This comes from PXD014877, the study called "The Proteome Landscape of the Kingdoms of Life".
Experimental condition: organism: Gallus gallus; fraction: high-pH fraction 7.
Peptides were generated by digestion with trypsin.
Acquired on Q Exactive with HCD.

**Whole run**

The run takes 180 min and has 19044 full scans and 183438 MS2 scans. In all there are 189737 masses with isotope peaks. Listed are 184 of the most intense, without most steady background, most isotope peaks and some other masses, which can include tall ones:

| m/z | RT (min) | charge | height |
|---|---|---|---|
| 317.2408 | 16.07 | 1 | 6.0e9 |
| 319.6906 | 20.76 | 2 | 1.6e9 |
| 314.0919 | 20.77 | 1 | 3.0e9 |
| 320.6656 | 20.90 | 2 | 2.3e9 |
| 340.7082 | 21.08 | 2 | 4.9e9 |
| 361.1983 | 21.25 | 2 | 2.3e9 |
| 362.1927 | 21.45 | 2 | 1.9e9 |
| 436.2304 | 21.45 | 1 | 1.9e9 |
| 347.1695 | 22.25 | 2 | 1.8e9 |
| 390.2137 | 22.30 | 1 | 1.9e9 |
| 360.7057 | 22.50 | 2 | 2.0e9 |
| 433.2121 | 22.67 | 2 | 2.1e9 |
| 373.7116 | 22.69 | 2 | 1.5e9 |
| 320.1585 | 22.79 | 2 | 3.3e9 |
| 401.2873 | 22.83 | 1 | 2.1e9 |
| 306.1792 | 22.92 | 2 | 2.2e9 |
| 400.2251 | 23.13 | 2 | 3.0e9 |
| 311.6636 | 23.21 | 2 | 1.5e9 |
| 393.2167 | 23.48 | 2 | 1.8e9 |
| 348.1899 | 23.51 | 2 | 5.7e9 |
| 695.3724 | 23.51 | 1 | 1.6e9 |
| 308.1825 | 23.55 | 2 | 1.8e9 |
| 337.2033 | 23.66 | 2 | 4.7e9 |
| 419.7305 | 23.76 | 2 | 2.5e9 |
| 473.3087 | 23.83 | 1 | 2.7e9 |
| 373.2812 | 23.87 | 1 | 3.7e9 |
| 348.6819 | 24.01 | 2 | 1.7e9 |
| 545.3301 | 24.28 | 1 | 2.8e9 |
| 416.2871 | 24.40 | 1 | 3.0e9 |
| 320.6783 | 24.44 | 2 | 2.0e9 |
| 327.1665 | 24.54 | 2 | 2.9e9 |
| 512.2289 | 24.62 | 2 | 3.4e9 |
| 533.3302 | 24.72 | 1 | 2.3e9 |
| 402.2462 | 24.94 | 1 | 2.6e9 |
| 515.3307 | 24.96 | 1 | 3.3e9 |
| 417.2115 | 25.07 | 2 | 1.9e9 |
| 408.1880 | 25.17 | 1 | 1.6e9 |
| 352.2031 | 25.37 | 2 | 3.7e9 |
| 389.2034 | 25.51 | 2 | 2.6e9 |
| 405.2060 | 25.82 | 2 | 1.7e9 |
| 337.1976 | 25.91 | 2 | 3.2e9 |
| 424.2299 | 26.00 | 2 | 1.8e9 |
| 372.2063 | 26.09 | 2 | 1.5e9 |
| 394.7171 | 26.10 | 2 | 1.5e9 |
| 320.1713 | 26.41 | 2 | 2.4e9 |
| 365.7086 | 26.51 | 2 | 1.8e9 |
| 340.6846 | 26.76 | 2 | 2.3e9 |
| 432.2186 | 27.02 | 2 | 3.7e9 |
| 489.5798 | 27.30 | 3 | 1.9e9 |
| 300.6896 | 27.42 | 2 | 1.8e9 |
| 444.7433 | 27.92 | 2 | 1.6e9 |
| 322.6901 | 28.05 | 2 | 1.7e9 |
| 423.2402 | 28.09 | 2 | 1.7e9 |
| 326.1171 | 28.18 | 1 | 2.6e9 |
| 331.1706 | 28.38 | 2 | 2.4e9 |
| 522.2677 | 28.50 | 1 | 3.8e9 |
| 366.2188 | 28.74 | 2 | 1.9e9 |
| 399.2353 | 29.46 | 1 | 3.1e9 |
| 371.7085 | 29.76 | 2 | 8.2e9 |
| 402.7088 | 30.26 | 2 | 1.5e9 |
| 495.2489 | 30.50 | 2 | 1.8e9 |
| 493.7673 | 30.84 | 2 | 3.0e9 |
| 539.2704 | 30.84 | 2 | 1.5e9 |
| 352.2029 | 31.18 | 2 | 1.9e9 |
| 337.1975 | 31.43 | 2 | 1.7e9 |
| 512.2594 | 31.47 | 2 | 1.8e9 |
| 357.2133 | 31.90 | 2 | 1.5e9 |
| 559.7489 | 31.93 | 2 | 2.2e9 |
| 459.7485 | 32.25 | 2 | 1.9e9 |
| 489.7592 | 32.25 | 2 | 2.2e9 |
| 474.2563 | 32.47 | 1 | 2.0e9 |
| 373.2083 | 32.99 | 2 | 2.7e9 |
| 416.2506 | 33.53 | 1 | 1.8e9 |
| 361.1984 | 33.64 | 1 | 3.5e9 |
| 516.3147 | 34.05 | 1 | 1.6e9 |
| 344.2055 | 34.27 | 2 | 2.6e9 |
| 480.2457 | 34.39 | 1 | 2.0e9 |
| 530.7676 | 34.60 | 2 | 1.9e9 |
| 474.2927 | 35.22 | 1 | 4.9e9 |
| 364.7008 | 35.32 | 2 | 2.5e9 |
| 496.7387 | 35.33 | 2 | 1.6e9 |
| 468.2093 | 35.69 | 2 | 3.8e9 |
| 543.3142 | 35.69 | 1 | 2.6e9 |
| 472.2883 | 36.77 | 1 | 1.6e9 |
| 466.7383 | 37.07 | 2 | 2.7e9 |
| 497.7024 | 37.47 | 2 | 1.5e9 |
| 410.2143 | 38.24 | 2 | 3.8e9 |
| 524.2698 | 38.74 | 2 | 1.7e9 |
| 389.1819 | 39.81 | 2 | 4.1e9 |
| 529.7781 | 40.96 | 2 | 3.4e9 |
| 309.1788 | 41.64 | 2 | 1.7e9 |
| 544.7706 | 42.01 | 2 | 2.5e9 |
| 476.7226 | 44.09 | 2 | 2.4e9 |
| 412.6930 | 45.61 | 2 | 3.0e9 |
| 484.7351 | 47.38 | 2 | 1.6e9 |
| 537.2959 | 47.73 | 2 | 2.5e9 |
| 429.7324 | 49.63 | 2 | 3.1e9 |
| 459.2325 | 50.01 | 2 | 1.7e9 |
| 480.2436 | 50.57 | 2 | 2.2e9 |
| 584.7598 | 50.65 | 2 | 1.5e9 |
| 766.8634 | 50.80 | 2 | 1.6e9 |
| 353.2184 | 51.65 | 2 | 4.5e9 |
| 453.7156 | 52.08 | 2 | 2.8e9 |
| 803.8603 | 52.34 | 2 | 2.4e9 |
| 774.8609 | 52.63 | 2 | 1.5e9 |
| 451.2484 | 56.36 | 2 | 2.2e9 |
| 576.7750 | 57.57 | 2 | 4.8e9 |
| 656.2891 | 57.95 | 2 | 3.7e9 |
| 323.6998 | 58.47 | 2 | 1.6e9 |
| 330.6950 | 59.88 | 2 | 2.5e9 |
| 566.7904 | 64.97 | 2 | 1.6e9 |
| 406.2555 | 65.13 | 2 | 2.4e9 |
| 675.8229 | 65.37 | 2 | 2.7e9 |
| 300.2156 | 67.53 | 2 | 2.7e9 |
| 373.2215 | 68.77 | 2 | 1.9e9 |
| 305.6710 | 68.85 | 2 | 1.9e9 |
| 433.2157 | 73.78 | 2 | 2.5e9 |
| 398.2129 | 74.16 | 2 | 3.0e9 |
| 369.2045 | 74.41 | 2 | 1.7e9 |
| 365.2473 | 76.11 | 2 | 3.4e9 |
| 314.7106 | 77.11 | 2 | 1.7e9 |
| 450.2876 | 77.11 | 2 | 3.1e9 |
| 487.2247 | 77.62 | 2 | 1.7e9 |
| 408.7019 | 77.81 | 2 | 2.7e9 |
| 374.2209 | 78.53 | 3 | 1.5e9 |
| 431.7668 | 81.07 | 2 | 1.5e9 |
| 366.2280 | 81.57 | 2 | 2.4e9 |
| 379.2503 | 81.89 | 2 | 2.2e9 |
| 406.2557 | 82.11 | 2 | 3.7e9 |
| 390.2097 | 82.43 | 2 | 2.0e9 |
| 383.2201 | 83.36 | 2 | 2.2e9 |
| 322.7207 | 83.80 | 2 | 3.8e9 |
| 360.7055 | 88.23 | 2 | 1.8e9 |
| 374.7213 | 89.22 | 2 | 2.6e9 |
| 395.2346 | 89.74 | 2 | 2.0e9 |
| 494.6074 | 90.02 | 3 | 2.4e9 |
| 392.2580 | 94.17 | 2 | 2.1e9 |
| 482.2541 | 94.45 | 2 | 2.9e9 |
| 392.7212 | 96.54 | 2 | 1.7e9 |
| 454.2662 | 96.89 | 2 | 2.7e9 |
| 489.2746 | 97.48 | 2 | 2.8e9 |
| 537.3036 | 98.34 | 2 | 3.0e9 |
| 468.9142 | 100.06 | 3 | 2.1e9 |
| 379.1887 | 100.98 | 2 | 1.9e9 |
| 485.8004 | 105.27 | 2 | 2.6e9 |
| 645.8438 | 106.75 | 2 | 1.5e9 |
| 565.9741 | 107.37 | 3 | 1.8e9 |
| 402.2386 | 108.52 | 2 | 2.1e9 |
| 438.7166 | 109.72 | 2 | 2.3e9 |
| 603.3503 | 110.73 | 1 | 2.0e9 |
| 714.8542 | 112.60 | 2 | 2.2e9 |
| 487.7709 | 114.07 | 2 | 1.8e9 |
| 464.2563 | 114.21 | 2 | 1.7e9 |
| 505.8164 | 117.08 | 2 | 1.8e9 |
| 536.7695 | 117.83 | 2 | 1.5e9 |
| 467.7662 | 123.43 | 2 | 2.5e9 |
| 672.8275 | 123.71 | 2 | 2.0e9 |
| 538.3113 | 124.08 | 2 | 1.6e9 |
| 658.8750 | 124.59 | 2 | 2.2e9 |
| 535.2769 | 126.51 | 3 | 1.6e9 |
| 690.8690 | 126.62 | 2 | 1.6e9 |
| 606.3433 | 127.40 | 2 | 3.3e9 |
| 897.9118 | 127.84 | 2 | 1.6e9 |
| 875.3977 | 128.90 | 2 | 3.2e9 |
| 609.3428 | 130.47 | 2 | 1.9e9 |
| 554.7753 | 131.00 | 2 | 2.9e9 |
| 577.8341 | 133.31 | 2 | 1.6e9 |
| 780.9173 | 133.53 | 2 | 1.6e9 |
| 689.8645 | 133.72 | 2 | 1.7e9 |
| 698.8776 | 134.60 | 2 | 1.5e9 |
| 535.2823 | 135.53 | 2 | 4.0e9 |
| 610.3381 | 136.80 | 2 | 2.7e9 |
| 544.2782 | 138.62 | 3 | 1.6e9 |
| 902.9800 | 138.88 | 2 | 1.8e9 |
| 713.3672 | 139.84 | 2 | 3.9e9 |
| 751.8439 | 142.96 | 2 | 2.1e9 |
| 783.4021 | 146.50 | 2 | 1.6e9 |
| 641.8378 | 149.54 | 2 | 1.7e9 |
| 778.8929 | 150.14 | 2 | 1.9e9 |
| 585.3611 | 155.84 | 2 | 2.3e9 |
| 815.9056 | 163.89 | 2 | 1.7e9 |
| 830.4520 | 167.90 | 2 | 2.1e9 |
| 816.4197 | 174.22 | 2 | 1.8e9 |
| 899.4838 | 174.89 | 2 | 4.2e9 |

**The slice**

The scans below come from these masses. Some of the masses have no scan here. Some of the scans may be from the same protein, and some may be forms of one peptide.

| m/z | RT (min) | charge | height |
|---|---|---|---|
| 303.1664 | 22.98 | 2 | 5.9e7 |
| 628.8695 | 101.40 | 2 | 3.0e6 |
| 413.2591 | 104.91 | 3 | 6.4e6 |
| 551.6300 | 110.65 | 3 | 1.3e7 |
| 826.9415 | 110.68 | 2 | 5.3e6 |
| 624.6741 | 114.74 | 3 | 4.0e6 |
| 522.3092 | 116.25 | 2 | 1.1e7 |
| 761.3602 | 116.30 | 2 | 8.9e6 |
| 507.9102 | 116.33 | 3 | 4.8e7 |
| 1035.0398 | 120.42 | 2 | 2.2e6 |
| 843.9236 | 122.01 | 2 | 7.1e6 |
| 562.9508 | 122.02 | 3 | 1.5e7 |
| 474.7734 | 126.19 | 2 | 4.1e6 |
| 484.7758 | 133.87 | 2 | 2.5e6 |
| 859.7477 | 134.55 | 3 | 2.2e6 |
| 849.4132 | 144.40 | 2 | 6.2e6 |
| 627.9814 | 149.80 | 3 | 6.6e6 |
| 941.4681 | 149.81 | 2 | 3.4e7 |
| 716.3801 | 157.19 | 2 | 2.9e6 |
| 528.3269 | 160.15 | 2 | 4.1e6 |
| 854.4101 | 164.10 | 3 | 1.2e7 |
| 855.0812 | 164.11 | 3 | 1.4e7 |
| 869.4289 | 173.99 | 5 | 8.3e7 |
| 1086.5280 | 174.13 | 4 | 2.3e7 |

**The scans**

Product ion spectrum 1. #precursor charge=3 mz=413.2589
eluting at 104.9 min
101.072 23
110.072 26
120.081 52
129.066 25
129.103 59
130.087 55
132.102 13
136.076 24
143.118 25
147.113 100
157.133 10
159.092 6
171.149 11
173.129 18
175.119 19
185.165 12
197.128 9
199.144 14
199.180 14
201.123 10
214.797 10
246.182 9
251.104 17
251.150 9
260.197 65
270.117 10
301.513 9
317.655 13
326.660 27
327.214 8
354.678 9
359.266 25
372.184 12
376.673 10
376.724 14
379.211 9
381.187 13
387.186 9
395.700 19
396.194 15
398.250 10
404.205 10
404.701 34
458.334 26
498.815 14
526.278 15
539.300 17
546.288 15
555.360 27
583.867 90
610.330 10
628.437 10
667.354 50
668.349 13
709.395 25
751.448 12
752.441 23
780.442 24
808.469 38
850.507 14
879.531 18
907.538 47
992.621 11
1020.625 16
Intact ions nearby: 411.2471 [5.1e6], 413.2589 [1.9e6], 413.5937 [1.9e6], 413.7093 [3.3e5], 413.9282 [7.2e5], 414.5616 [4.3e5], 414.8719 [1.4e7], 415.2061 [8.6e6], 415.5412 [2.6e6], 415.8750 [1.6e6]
Assigned peaks:
147.113 y1
260.197 y2
359.266 y3
458.334 y4
628.437 y6
498.815 y9²⁺
555.360 y10²⁺
583.867 y11²⁺
129.066 b2
398.250 b4
610.330 b6
667.354 b7
780.442 b8
129.103 y1-H2O
130.087 y1-NH3
101.072 a2
752.441 a8
327.214 GLR internal
Call: AGLRPN(deam)GIVVIK, probability 98%

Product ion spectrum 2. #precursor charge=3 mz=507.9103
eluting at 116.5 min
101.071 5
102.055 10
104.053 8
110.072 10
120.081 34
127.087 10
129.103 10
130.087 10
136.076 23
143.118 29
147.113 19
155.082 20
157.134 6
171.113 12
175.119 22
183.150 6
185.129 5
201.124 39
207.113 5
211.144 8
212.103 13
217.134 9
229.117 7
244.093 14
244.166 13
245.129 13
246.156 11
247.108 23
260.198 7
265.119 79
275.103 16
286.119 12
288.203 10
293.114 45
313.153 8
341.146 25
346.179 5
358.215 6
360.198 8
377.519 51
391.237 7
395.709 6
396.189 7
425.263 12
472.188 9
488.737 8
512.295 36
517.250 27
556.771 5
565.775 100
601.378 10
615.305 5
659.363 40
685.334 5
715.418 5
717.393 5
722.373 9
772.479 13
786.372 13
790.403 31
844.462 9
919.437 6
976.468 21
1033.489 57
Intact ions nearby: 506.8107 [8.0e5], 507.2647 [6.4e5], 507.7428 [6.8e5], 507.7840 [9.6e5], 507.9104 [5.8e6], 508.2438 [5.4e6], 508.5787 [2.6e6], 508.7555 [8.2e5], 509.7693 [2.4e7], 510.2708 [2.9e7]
Assigned peaks:
175.119 y1
288.203 y2
425.263 y3
512.295 y4
659.363 y5
790.403 y6
395.709 y6²⁺
976.468 y8
488.737 y8²⁺
1033.489 y9
517.250 y9²⁺
565.775 y10²⁺
377.519 y10³⁺
615.305 y11²⁺
293.114 b2
556.771 y10-H2O²⁺
275.103 b2-H2O
102.055 a1
265.119 a2
127.087 PG-CO internal
155.082 PG internal
212.103 PGG internal
244.093 GGE internal
341.146 PGGE internal
472.188 PGGEM internal
104.053 imm. M
110.072 imm. H
120.081 imm. F
136.076 imm. Y
Call: EYVPGGEMFSHLR, probability 99%

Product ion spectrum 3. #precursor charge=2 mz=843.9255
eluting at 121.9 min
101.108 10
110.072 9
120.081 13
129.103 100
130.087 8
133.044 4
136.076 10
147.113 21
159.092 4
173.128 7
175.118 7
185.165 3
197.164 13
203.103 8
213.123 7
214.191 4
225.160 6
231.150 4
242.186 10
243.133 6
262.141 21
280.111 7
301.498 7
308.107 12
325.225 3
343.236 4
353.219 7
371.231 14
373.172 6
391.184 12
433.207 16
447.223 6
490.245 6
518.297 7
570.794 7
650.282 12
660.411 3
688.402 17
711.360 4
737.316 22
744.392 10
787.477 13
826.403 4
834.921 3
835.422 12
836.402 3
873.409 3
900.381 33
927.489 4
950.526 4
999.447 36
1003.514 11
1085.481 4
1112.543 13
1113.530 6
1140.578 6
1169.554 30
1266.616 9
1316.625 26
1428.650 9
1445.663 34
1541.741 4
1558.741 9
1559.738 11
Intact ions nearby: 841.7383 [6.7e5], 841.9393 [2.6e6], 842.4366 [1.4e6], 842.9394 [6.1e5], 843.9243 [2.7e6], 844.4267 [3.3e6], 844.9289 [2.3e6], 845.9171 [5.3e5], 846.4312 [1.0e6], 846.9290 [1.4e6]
Assigned peaks:
147.113 y1
262.141 y2
391.184 y3
490.245 y4
650.282 y5
737.316 y6
900.381 y7
999.447 y8
1112.543 y9
1169.554 y10
1316.625 y11
1445.663 y12
1558.741 y13
242.186 b2
371.231 b3
518.297 b4
688.402 b6
787.477 b7
950.526 b8
129.103 y1-H2O
130.087 y1-NH3
373.172 y3-H2O
1428.650 y12-NH3
1541.741 y13-NH3
225.160 b2-NH3
353.219 b3-H2O
101.108 a1
214.191 a2
343.236 a3
660.411 a6
834.921 precursor-H2O²⁺
835.422 precursor-NH3²⁺
243.133 IE internal
447.223 IEFG internal
120.081 imm. F
133.044 imm. C(cam)
136.076 imm. Y
1559.738 y13 13C
Call: KIEFGIVYSC(cam)VEDK, probability 99%

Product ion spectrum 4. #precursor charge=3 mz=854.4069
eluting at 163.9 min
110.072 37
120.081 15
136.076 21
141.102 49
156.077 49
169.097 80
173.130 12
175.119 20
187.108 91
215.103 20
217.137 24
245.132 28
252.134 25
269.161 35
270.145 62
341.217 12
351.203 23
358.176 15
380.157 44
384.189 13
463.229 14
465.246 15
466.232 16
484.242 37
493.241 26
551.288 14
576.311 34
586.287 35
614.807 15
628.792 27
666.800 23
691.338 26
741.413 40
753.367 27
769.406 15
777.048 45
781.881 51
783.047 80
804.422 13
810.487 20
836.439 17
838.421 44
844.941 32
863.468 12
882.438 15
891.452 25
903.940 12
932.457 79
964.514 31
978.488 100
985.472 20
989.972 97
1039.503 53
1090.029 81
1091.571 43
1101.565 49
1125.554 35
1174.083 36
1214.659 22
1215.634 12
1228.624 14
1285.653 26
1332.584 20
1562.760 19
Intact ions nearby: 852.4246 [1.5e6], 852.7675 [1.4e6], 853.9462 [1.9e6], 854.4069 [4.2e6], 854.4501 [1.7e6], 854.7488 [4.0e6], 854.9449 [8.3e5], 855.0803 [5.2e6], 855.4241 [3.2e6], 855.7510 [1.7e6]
Assigned peaks:
175.119 y1
463.229 y4
576.311 y5
691.338 y6
804.422 y7
891.452 y8
978.488 y9
1091.571 y10
1228.624 y11
1285.653 y12
753.367 y14²⁺
1562.760 y15
781.881 y15²⁺
838.421 y16²⁺
903.940 y17²⁺
932.457 y18²⁺
989.972 y19²⁺
1039.503 y20²⁺
1090.029 y21²⁺
1125.554 y22²⁺
1174.083 y23²⁺
783.047 y23³⁺
215.103 b2
484.242 b5
466.232 b5-H2O
187.108 a2
141.102 PA-CO internal
169.097 PA internal
217.137 ML-CO internal
245.132 ML internal
252.134 PAT-H2O internal
270.145 PAT internal
110.072 imm. H
136.076 imm. Y
Call: DVPATVDGMLGGYGHISSIDINSSR, probability 90%

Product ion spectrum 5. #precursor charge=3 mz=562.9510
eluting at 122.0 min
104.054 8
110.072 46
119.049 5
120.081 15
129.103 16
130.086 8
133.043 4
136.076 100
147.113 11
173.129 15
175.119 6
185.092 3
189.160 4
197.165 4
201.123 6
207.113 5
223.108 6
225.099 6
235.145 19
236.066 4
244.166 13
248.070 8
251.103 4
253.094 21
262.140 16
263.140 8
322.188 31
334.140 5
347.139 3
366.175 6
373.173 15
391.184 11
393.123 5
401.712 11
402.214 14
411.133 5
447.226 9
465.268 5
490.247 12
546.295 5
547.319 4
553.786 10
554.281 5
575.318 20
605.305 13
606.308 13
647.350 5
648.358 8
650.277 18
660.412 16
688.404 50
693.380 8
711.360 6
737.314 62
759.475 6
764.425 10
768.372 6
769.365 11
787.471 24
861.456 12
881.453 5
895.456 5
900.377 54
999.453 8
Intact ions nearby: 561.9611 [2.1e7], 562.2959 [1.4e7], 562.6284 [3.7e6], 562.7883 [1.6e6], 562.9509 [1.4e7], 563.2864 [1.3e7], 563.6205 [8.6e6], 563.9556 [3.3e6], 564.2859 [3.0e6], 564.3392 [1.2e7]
Same neutral mass as scan 3, at another charge and at about the same time. Shared peaks include that scan's y1, y2, y3, y4, y5, y6, y7 and y8.
Assigned peaks:
147.113 y1
262.140 y2
391.184 y3
490.247 y4
650.277 y5
737.314 y6
900.377 y7
999.453 y8
575.318 b5
688.404 b6
787.471 b7
129.103 y1-H2O
130.086 y1-NH3
373.173 y3-H2O
660.412 a6
759.475 a7
223.108 YS-CO internal
235.145 VY-CO internal
248.070 SC(cam) internal
251.103 YS internal
263.140 VY internal
334.140 EFG internal
347.139 SC(cam)V internal
393.123 YSC(cam)-H2O internal
411.133 YSC(cam) internal
447.226 IEFG internal
120.081 imm. F
133.043 imm. C(cam)
136.076 imm. Y
Call: KIEFGIVYSC(cam)VEDK, probability 99%

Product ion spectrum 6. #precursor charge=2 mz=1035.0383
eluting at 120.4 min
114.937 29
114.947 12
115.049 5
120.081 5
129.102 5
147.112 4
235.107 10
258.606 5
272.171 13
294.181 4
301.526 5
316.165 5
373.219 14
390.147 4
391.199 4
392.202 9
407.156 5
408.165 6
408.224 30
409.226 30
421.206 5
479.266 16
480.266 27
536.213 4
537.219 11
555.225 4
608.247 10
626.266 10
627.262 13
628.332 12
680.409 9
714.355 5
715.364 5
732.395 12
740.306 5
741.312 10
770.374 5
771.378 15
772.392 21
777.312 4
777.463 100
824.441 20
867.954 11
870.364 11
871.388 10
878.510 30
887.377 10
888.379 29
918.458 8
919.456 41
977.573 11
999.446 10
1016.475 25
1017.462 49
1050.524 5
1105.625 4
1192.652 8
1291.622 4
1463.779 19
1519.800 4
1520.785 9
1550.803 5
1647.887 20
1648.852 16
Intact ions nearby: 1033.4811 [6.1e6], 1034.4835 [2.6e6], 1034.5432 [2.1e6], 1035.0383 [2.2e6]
Assigned peaks:
272.171 y2
373.219 y3
680.409 y6
777.463 y7
878.510 y8
977.573 y9
1105.625 y10
1192.652 y11
1463.779 y14
732.395 y14²⁺
1550.803 y15
1647.887 y16
824.441 y16²⁺
867.954 y17²⁺
235.107 b2
421.206 b4
1291.622 b13
316.165 b3-H2O
771.378 b8-H2O
120.081 imm. F
Call: FSVSPSPSSSQVTPPPITPR picked at isotope +1, probability 99%

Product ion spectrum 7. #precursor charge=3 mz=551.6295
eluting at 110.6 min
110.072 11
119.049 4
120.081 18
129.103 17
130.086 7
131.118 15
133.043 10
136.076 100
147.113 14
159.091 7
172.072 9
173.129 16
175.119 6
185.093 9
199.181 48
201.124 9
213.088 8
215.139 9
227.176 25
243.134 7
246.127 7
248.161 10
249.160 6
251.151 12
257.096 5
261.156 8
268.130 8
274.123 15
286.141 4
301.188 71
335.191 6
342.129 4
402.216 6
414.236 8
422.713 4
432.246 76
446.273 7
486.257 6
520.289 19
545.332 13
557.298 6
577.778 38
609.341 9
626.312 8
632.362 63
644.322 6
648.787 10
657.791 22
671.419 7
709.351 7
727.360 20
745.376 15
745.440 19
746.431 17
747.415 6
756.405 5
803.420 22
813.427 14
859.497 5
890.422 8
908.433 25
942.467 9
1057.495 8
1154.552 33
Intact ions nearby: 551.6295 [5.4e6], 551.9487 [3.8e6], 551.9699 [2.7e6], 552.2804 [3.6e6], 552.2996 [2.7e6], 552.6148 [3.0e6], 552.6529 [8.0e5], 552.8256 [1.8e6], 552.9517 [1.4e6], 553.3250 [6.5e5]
Assigned peaks:
147.113 y1
248.161 y2
335.191 y3
432.246 y4
545.332 y5
632.362 y6
745.440 y7
486.257 b4
557.298 b5
644.322 b6
745.376 b7
908.433 b8
129.103 y1-H2O
130.086 y1-NH3
159.091 y3-H2O²⁺
414.236 y4-H2O
626.312 b6-H2O
727.360 b7-H2O
890.422 b8-H2O
173.129 LS-CO internal
185.093 PS internal
201.124 LS internal
215.139 LE-CO internal
243.134 LE internal
268.130 PST-H2O internal
286.141 PST internal
136.076 imm. Y
Call: KLEDASTYLSLPSTK, probability 99%

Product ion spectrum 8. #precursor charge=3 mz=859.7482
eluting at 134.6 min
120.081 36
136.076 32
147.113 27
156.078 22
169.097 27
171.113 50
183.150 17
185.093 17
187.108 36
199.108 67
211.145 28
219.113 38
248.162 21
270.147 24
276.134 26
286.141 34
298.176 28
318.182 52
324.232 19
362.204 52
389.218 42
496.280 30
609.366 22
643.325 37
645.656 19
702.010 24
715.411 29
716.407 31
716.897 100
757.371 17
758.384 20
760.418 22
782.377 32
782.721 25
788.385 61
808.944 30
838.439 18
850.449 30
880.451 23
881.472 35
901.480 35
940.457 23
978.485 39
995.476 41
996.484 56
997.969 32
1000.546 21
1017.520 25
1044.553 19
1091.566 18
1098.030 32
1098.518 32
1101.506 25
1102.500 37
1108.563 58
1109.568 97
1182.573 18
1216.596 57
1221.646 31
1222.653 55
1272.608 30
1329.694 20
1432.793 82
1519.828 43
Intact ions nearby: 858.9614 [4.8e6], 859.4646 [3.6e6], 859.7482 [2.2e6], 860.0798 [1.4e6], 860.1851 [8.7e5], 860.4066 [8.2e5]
Relative to scan 4, the neutral mass is about 16.02 Da heavier. Recurring here: scan 4's y9, y10 and y16²⁺. Moved by the same mass, divided by the ion's charge: that scan's y18²⁺ to 940.457, y19²⁺ to 997.969, y21²⁺ to 1098.030, y23³⁺ to 788.385.
Assigned peaks:
978.485 y9
1091.566 y10
643.325 y12²⁺
838.439 y16²⁺
940.457 y18²⁺
997.969 y19²⁺
1098.030 y21²⁺
788.385 y23³⁺
187.108 a2
136.076 imm. Y
Call: DVPATVDGM(ox)LGGYGHISSIDINSSR, probability 90%

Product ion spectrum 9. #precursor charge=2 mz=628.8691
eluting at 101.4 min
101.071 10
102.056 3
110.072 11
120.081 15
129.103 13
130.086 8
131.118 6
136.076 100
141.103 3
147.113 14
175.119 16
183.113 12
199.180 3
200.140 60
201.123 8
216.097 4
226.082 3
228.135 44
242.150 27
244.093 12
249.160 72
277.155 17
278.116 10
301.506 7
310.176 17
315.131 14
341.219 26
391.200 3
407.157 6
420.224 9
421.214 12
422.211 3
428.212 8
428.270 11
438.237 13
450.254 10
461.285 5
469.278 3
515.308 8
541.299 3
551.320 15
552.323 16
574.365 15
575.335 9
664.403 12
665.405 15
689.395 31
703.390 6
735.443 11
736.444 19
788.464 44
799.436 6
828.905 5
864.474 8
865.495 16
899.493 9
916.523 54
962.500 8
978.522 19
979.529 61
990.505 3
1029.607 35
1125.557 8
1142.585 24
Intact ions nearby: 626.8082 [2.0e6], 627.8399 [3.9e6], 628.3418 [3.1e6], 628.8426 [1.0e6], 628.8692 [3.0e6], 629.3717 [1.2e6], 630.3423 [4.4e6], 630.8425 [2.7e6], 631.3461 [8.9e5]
Assigned peaks:
175.119 y1
461.285 y3
574.365 y4
689.395 y5
788.464 y6
916.523 y7
1029.607 y8
515.308 y8²⁺
228.135 b2
341.219 b3
469.278 b4
899.493 y7-NH3
450.254 y7-NH3²⁺
551.320 b5-NH3
200.140 a2
101.071 imm. Q
Call: NLLQVDLTK(cam)R, probability 75%

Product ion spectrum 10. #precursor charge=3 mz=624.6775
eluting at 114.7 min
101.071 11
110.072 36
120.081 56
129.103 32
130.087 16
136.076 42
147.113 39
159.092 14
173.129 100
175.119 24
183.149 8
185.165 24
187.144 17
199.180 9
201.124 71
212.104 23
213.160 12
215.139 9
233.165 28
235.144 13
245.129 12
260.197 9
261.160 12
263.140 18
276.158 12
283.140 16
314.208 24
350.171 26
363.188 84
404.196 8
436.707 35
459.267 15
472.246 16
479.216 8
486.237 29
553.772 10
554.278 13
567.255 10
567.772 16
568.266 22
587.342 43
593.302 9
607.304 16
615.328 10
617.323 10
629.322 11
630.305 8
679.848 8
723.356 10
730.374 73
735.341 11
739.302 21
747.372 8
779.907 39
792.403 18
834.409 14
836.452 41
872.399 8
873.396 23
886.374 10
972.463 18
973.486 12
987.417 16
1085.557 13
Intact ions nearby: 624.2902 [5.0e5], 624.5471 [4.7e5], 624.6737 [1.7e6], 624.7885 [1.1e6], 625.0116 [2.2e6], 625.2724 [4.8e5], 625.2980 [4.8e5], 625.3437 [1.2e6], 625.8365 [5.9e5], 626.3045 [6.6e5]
Assigned peaks:
147.113 y1
260.197 y2
587.342 y5
615.328 y11²⁺
679.848 y12²⁺
730.374 y13²⁺
779.907 y14²⁺
836.452 y15²⁺
201.124 b2
314.208 b3
129.103 y1-H2O
130.087 y1-NH3
173.129 a2
Call: SLLVTELGSNRDPETIK, probability 90%

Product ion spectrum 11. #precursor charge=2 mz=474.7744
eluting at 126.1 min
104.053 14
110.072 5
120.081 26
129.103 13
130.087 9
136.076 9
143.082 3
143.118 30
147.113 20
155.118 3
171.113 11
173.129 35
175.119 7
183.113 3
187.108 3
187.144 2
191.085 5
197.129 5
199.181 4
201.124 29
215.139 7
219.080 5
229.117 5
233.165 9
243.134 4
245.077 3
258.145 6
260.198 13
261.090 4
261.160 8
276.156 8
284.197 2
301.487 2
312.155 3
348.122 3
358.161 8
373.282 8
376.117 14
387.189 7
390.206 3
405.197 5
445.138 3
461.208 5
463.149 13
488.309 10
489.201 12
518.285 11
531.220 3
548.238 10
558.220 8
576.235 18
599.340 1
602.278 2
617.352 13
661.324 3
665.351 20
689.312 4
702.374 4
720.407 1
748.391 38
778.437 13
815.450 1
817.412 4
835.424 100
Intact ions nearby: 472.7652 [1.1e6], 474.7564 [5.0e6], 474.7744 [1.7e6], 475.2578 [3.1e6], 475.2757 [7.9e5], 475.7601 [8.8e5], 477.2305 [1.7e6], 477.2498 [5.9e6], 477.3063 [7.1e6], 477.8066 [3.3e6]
Assigned peaks:
147.113 y1
276.156 y2
405.197 y3
518.285 y4
665.351 y5
778.437 y6
171.113 b2
284.197 b3
129.103 y1-H2O
130.087 y1-NH3
258.145 y2-H2O
387.189 y3-H2O
143.118 a2
390.206 FIE internal
120.081 imm. F
Call: GLLFIEEK, probability 95%

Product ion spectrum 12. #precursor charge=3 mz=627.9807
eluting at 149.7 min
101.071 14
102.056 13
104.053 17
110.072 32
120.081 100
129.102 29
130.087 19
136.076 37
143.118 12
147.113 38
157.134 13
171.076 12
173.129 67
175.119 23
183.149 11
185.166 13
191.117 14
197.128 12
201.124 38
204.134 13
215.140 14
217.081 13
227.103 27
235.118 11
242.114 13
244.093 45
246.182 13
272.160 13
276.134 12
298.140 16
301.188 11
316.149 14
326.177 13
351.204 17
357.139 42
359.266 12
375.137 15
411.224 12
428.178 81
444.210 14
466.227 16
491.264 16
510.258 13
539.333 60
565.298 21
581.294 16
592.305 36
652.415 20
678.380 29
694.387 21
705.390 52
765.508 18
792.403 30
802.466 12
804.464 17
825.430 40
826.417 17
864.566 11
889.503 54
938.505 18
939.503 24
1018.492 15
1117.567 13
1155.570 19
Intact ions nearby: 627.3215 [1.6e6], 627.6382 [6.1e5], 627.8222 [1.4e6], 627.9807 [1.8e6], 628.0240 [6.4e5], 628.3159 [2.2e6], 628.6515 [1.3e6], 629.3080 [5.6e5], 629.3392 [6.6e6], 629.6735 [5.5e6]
Assigned peaks:
147.113 y1
246.182 y2
359.266 y3
802.466 y7
889.503 y8
201.124 b2
444.210 b4
129.102 y1-H2O
130.087 y1-NH3
298.140 b3-NH3
173.129 a2
101.071 imm. Q
102.056 imm. E
104.053 imm. M
Call: SINEMMSSISDQTVIVK, probability 90%
Likely also present: ESVLMLASFEK, 2+, precursor 627.32. Ions: b2 217.081, b3 316.149, y4 510.258, y5 581.294, y8 938.505

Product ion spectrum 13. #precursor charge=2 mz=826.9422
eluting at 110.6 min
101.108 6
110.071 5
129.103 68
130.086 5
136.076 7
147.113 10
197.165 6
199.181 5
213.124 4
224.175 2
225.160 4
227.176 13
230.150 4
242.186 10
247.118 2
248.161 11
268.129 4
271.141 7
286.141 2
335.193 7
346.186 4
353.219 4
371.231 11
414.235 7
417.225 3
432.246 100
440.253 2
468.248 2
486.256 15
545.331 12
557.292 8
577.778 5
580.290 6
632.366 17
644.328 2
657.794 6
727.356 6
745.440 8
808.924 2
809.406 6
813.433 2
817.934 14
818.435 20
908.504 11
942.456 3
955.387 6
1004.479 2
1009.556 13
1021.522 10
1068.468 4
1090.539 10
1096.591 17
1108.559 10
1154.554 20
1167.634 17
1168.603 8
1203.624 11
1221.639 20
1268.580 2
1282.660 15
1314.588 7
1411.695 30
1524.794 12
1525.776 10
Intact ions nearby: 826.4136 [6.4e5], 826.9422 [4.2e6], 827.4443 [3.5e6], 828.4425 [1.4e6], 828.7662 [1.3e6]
The same neutral mass as scan 7, in a different charge state and at about the same time. Recurring here: scan 7's b6, y1, y2, y3, y4, y5, y6 and y7.
Assigned peaks:
147.113 y1
248.161 y2
335.193 y3
432.246 y4
545.331 y5
632.366 y6
745.440 y7
908.504 y8
1009.556 y9
1096.591 y10
1167.634 y11
1282.660 y12
1411.695 y13
1524.794 y14
242.186 b2
371.231 b3
486.256 b4
557.292 b5
644.328 b6
1021.522 b9
1108.559 b10
1221.639 b11
129.103 y1-H2O
130.086 y1-NH3
230.150 y2-H2O
414.235 y4-H2O
224.175 b2-H2O
225.160 b2-NH3
353.219 b3-H2O
468.248 b4-H2O
727.356 b7-H2O
1004.479 b9-NH3
1090.539 b10-H2O
1203.624 b11-H2O
101.108 a1
817.934 precursor-H2O²⁺
818.435 precursor-NH3²⁺
268.129 PST-H2O internal
286.141 PST internal
136.076 imm. Y
Call: KLEDASTYLSLPSTK, probability 99%

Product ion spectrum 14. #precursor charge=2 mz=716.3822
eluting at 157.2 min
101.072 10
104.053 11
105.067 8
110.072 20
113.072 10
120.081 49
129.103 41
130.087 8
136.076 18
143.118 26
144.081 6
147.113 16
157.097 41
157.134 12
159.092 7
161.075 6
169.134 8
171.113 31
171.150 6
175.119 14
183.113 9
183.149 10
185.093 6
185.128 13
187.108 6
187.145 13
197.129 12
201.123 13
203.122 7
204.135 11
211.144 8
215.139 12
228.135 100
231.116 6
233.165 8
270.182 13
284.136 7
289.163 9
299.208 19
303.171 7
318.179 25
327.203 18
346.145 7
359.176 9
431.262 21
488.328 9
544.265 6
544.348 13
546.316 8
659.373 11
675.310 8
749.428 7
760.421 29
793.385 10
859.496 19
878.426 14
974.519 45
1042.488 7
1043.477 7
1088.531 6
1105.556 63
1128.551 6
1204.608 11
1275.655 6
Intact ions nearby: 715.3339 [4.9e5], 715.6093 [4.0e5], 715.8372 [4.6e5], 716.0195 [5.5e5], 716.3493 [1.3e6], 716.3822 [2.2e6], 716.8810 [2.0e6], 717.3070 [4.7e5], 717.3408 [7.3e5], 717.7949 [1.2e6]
Assigned peaks:
147.113 y1
204.135 y2
318.179 y3
431.262 y4
544.348 y5
659.373 y6
760.421 y7
859.496 y8
974.519 y9
1105.556 y10
1275.655 y12
157.097 b2
228.135 b3
327.203 b4
130.087 y1-NH3
187.108 y2-NH3
1088.531 y10-NH3
129.103 a2
299.208 a4
143.118 VA-CO internal
171.113 VA internal
183.113 VT-H2O internal
201.123 VT internal
203.122 VM-CO internal
231.116 VM internal
270.182 VAV internal
346.145 VMD internal
104.053 imm. M
Call: GVAVMDVTDIINGK, probability 99%

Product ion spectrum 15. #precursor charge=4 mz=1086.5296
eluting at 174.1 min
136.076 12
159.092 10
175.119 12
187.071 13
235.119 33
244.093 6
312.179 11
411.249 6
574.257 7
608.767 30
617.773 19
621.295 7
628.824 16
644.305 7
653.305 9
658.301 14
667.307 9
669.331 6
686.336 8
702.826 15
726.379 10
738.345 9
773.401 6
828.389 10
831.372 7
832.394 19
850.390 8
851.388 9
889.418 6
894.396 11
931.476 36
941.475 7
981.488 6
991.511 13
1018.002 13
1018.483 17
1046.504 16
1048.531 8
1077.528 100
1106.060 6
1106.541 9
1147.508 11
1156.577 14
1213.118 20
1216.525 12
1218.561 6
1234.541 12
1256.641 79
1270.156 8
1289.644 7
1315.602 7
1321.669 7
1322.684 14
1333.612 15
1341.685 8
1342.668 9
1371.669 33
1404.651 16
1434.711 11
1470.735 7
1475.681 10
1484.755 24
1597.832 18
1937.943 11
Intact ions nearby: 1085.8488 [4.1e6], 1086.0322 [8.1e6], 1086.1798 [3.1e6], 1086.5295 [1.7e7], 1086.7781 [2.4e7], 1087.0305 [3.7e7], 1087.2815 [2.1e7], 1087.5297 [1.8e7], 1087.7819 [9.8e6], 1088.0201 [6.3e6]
Assigned peaks:
175.119 y1
312.179 y2
411.249 y3
773.401 y6
931.476 y8
1046.504 y9
1256.641 y11
628.824 y11²⁺
1371.669 y12
686.336 y12²⁺
1484.755 y13
1597.832 y14
991.511 y17²⁺
1048.531 y18²⁺
1156.577 y20²⁺
1213.118 y21²⁺
1341.685 y24²⁺
1434.711 y26²⁺
832.394 b7
889.418 b8
1147.508 b10
574.257 b10²⁺
1234.541 b11
617.773 b11²⁺
1333.612 b12
667.307 b12²⁺
1404.651 b13
702.826 b13²⁺
1475.681 b14
738.345 b14²⁺
831.372 b16²⁺
1216.525 b11-H2O
608.767 b11-H2O²⁺
1315.602 b12-H2O
658.301 b12-H2O²⁺
894.396 b18-H2O²⁺
187.071 GE internal
244.093 GEG internal
726.379 PTWIID internal
136.076 imm. Y
159.092 imm. W
Call: YPSHSFIGEESVAAGEGSILTDNPTWIIDPIDGTTNFVHR, probability 99%

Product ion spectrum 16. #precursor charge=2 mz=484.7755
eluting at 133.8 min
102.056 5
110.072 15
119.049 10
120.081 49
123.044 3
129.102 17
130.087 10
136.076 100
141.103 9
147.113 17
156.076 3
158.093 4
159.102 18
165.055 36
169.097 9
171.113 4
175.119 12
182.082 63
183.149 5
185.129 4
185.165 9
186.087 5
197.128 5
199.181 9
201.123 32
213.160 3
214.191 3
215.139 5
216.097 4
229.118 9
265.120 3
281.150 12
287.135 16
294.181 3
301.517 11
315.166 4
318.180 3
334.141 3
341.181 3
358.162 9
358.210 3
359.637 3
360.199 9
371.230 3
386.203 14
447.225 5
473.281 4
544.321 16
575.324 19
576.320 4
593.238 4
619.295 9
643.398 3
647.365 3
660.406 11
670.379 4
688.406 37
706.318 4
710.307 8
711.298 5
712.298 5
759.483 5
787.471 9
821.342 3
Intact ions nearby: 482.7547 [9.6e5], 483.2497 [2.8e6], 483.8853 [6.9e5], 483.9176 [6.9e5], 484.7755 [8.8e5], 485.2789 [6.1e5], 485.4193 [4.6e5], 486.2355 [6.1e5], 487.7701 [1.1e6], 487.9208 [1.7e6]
Against scan 5, this peptide measures about 718.29 Da lighter. The peaks in common include scan 5's b5, b6 and b7. Shifted by that mass: scan 5's y7 to 182.082 (y1 here).
Assigned peaks:
182.082 y1
281.150 y2
371.230 b3
575.324 b5
688.406 b6
787.471 b7
214.191 a2
660.406 a6
759.483 a7
171.113 GI internal
185.165 IV-CO internal
213.160 IV internal
318.180 FGI internal
334.141 EFG internal
447.225 IEFG internal
102.056 imm. E
120.081 imm. F
136.076 imm. Y
Call: KIEFGIVY, probability 95%

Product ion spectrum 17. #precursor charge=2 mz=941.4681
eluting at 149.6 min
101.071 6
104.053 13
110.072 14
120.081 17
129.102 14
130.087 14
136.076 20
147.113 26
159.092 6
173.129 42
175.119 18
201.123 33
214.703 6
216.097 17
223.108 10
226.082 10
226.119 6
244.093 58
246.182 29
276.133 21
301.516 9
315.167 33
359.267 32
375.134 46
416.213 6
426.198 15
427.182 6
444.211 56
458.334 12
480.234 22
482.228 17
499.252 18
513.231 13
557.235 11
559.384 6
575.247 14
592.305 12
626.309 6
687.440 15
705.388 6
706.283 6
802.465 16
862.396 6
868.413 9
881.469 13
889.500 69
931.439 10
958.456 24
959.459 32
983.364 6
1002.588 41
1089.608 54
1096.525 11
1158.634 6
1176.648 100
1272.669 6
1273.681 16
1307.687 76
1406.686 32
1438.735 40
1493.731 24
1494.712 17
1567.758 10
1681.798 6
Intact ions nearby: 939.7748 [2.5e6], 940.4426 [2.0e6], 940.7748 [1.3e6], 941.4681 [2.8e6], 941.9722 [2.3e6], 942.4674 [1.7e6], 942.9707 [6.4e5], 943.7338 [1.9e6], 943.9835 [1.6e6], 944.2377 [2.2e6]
The same neutral mass as scan 12, at another charge and at about the same time. The peaks in common include scan 12's b2, b4, y1, y2, y3, y7 and y8.
Assigned peaks:
147.113 y1
246.182 y2
359.267 y3
458.334 y4
559.384 y5
687.440 y6
802.465 y7
889.500 y8
1002.588 y9
1089.608 y10
1176.648 y11
1307.687 y12
1438.735 y13
1567.758 y14
1681.798 y15
201.123 b2
315.167 b3
444.211 b4
575.247 b5
706.283 b6
129.102 y1-H2O
130.087 y1-NH3
1158.634 y11-H2O
426.198 b4-H2O
427.182 b4-NH3
557.235 b5-H2O
173.129 a2
416.213 a4
216.097 NE-CO internal
226.082 NE-H2O internal
244.093 NE internal
375.134 NEM internal
101.071 imm. Q
104.053 imm. M
Call: SINEMMSSISDQTVIVK, probability 99%

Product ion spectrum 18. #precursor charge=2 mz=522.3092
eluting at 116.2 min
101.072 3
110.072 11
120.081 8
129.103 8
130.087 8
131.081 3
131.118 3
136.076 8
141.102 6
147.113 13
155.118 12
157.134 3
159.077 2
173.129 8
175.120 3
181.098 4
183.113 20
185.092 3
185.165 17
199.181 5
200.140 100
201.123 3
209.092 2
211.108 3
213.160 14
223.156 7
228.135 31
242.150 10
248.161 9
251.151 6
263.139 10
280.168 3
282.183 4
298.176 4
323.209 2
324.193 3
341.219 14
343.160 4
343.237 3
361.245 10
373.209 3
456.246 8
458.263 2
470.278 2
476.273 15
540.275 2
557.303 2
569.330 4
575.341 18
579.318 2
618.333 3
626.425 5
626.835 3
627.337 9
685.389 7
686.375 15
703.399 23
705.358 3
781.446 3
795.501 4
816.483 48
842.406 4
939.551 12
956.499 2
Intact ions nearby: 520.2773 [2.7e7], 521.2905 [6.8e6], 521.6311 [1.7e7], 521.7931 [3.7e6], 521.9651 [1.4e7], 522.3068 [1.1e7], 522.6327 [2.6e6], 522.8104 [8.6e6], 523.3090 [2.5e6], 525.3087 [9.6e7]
Assigned peaks:
147.113 y1
248.161 y2
361.245 y3
476.273 y4
575.341 y5
703.399 y6
816.483 y7
228.135 b2
341.219 b3
129.103 y1-H2O
130.087 y1-NH3
343.237 y3-H2O
458.263 y4-H2O
685.389 y6-H2O
686.375 y6-NH3
211.108 b2-NH3
323.209 b3-H2O
324.193 b3-NH3
200.140 a2
242.150 LQ internal
343.160 QVD internal
456.246 LQVD internal
101.072 imm. Q
Call: NLLQVDLTK, probability 99%

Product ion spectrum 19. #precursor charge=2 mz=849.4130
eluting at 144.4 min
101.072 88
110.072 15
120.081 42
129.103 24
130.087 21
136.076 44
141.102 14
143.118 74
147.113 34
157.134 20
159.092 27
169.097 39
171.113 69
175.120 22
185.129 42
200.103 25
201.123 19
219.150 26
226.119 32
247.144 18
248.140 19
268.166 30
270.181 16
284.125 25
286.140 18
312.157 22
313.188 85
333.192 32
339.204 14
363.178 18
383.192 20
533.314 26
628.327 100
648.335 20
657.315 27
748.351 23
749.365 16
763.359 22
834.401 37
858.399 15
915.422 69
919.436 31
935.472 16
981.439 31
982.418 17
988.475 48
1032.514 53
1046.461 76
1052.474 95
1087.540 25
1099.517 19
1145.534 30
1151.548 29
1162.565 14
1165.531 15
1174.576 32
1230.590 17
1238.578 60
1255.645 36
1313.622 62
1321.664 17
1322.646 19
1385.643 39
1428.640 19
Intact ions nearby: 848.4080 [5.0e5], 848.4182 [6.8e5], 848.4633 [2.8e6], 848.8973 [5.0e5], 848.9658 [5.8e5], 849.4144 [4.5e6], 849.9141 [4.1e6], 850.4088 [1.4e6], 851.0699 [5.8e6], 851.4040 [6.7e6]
Assigned peaks:
147.113 y1
858.399 y7
915.422 y8
1046.461 y9
1145.534 y10
1313.622 y12
657.315 y12²⁺
1428.640 y13
171.113 b2
270.181 b3
129.103 y1-H2O
130.087 y1-NH3
143.118 a2
268.166 PAV internal
284.125 DPA internal
312.157 VDP internal
383.192 VDPA internal
120.081 imm. F
136.076 imm. Y
Call: GIVDPAVMGGFTNYEK, probability 99%

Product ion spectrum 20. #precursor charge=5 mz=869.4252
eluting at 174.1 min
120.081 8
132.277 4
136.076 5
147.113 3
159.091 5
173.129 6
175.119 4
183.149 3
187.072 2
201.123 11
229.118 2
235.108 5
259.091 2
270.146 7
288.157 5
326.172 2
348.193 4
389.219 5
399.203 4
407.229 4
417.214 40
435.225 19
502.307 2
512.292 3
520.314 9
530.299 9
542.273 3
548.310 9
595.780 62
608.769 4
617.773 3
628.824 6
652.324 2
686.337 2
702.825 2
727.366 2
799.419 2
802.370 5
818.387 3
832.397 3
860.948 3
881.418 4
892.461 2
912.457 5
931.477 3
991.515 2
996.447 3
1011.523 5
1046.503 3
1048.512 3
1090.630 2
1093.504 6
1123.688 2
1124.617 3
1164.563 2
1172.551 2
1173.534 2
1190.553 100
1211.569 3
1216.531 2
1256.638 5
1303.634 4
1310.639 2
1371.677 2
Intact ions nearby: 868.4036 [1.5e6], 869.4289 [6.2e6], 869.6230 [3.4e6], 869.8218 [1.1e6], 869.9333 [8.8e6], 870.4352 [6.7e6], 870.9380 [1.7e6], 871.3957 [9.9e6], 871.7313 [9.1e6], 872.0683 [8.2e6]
Same neutral mass as scan 15, in a different charge state and at about the same time. The peaks in common include scan 15's y1, y8, y9, y11, y11²⁺, y12, y12²⁺ and y17²⁺.
Assigned peaks:
175.119 y1
931.477 y8
1046.503 y9
1256.638 y11
628.824 y11²⁺
1371.677 y12
686.337 y12²⁺
799.419 y14²⁺
892.461 y15²⁺
991.515 y17²⁺
832.397 b7
617.773 b11²⁺
702.825 b13²⁺
1216.531 b11-H2O
608.769 b11-H2O²⁺
1172.551 b23-H2O²⁺
120.081 imm. F
136.076 imm. Y
159.091 imm. W
Call: YPSHSFIGEESVAAGEGSILTDNPTWIIDPIDGTTNFVHR, probability 90%

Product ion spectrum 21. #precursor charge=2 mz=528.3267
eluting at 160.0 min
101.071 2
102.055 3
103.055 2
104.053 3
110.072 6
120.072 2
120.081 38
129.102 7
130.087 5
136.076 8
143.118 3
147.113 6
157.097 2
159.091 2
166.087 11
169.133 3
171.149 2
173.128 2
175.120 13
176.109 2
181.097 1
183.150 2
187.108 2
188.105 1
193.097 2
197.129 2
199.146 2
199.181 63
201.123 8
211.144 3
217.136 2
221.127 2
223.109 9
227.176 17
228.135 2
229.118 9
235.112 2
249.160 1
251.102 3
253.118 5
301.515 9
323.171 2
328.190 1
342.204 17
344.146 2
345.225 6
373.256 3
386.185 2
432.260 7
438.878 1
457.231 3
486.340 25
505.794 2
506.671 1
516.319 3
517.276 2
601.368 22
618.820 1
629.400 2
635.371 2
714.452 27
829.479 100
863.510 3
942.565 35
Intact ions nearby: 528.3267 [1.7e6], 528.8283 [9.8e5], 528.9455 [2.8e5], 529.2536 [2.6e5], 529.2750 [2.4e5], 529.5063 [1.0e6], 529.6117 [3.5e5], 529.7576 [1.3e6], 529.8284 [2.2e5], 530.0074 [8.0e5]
Assigned peaks:
175.120 y1
373.256 y3
486.340 y4
601.368 y5
714.452 y6
829.479 y7
942.565 y8
227.176 b2
342.204 b3
199.181 a2
171.149 VV-CO internal
199.146 VV internal
201.123 LD-CO internal
229.118 LD internal
328.190 DLV internal
344.146 DLD internal
457.231 LDLD internal
Call: ILDLDLVVR, probability 95%

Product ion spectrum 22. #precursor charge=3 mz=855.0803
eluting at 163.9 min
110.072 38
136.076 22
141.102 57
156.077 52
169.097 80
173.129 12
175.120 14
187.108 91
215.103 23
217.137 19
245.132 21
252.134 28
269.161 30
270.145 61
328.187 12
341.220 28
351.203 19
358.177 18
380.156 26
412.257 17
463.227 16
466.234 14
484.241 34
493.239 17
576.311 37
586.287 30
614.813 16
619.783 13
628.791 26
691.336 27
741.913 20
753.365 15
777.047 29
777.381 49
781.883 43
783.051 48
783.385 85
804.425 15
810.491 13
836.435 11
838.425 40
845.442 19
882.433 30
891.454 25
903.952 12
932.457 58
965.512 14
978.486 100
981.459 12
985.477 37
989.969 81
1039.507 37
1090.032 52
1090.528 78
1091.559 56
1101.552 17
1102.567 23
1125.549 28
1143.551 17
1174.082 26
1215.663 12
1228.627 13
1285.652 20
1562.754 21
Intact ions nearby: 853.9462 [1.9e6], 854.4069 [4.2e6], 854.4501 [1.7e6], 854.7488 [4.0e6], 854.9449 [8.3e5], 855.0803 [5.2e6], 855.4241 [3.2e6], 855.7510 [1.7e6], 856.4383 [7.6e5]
Assigned peaks:
175.120 y1
463.227 y4
576.311 y5
691.336 y6
804.425 y7
891.454 y8
978.486 y9
1228.627 y11
614.813 y11²⁺
1285.652 y12
753.365 y14²⁺
1562.754 y15
781.883 y15²⁺
838.425 y16²⁺
903.952 y17²⁺
932.457 y18²⁺
989.969 y19²⁺
1039.507 y20²⁺
1090.032 y21²⁺
1125.549 y22²⁺
1174.082 y23²⁺
783.051 y23³⁺
215.103 b2
484.241 b5
466.234 b5-H2O
783.385 b16-H2O²⁺
187.108 a2
141.102 PA-CO internal
169.097 PA internal
217.137 ML-CO internal
245.132 ML internal
252.134 PAT-H2O internal
270.145 PAT internal
110.072 imm. H
136.076 imm. Y
1090.528 y21²⁺ 13C
Call: DVPATVDGMLGGYGHISSIDINSSR picked at isotope +2, probability 99%

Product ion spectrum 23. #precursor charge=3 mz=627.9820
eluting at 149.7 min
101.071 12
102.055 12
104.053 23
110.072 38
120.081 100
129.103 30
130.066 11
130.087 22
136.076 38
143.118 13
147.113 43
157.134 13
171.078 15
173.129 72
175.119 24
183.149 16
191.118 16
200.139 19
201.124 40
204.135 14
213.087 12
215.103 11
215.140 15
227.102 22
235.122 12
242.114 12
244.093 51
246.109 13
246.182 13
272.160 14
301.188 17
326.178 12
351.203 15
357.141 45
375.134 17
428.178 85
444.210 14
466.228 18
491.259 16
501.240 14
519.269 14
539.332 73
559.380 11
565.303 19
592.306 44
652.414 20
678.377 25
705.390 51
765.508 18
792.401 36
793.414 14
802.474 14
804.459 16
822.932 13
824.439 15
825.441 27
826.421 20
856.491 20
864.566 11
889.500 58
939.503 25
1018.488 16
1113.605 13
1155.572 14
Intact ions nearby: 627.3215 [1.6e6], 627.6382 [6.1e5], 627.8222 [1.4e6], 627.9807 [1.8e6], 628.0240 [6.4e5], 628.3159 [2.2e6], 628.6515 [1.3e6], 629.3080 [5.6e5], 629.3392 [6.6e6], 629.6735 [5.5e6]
The same neutral mass as scan 17, at another charge and at about the same time. The peaks in common include scan 17's b2, b4, y1, y2, y5, y7 and y8.
Assigned peaks:
147.113 y1
246.182 y2
559.380 y5
802.474 y7
889.500 y8
201.124 b2
444.210 b4
129.103 y1-H2O
130.087 y1-NH3
173.129 a2
101.071 imm. Q
102.055 imm. E
104.053 imm. M
Call: SINEMMSSISDQTVIVK, probability 90%

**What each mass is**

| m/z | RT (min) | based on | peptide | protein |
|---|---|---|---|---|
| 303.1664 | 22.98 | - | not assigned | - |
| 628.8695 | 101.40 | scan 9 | NLLQVDLTK(cam)R (uncertain) | PRKACA (or a close relative), if the peptide is right |
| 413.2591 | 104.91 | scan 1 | AGLRPN(deam)GIVVIK | NTMT1 |
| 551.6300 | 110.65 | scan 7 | KLEDASTYLSLPSTK | DOCK1 |
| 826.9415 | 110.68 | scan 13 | KLEDASTYLSLPSTK | DOCK1 |
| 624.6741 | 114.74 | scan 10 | SLLVTELGSNRDPETIK | IMPA1 |
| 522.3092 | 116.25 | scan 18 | NLLQVDLTK | PRKACA (or a close relative) |
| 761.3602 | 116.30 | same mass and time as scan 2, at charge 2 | EYVPGGEMFSHLR | PRKACA (or a close relative) |
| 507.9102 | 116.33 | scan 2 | EYVPGGEMFSHLR | PRKACA (or a close relative) |
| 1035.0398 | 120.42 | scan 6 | FSVSPSPSSSQVTPPPITPR picked at isotope +1 | DOCK1 |
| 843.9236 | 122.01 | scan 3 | KIEFGIVYSC(cam)VEDK | IMPA1 |
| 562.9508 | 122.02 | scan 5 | KIEFGIVYSC(cam)VEDK | IMPA1 |
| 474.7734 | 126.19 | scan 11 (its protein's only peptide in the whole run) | GLLFIEEK | PRR5L (rests on one peptide) |
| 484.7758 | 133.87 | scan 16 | KIEFGIVY | IMPA1 |
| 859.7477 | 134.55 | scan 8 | DVPATVDGM(ox)LGGYGHISSIDINSSR | NTMT1 |
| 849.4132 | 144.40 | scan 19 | GIVDPAVMGGFTNYEK | DOCK1 |
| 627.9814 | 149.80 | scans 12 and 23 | SINEMMSSISDQTVIVK | DOCK1 |
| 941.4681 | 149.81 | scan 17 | SINEMMSSISDQTVIVK | DOCK1 |
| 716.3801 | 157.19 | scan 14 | GVAVMDVTDIINGK | DOCK1 |
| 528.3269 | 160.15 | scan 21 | ILDLDLVVR | DOCK1 |
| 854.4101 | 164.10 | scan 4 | DVPATVDGMLGGYGHISSIDINSSR | NTMT1 |
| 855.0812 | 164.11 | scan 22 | DVPATVDGMLGGYGHISSIDINSSR picked at isotope +2 | NTMT1 |
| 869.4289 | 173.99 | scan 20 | YPSHSFIGEESVAAGEGSILTDNPTWIIDPIDGTTNFVHR | IMPA1 |
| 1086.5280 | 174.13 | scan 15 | YPSHSFIGEESVAAGEGSILTDNPTWIIDPIDGTTNFVHR | IMPA1 |

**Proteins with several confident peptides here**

- Scans 1, 4, 8 and 22: 2 peptides of protein N-terminal methyltransferase (NTMT1, A0A8V1A6T4). These scans cover residues 51-75 and 184-195 of its 252 residues.
- Scans 2 and 18: 2 peptides of cAMP-dependent protein kinase catalytic subunit alpha (PRKACA, P17612, Homo sapiens). These scans cover residues 122-134 and 272-280 of its 351 residues. Each could also come from a close relative. Scan 9 may belong here too.
- Scans 3, 5, 10, 15, 16 and 20: 4 peptides of Inositol-1-monophosphatase (IMPA1, A0A8V0XJA5). These scans cover residues 92-131, 146-159 and 187-203 of its 308 residues.
- Scans 6, 7, 12, 13, 14, 17, 19, 21 and 23: 6 peptides of Dedicator of cytokinesis 1 (DOCK1, A0A8V0X6K0). These scans cover residues 159-167, 326-339, 581-595, 799-815, 1549-1564 and 1776-1795 of its 1884 residues.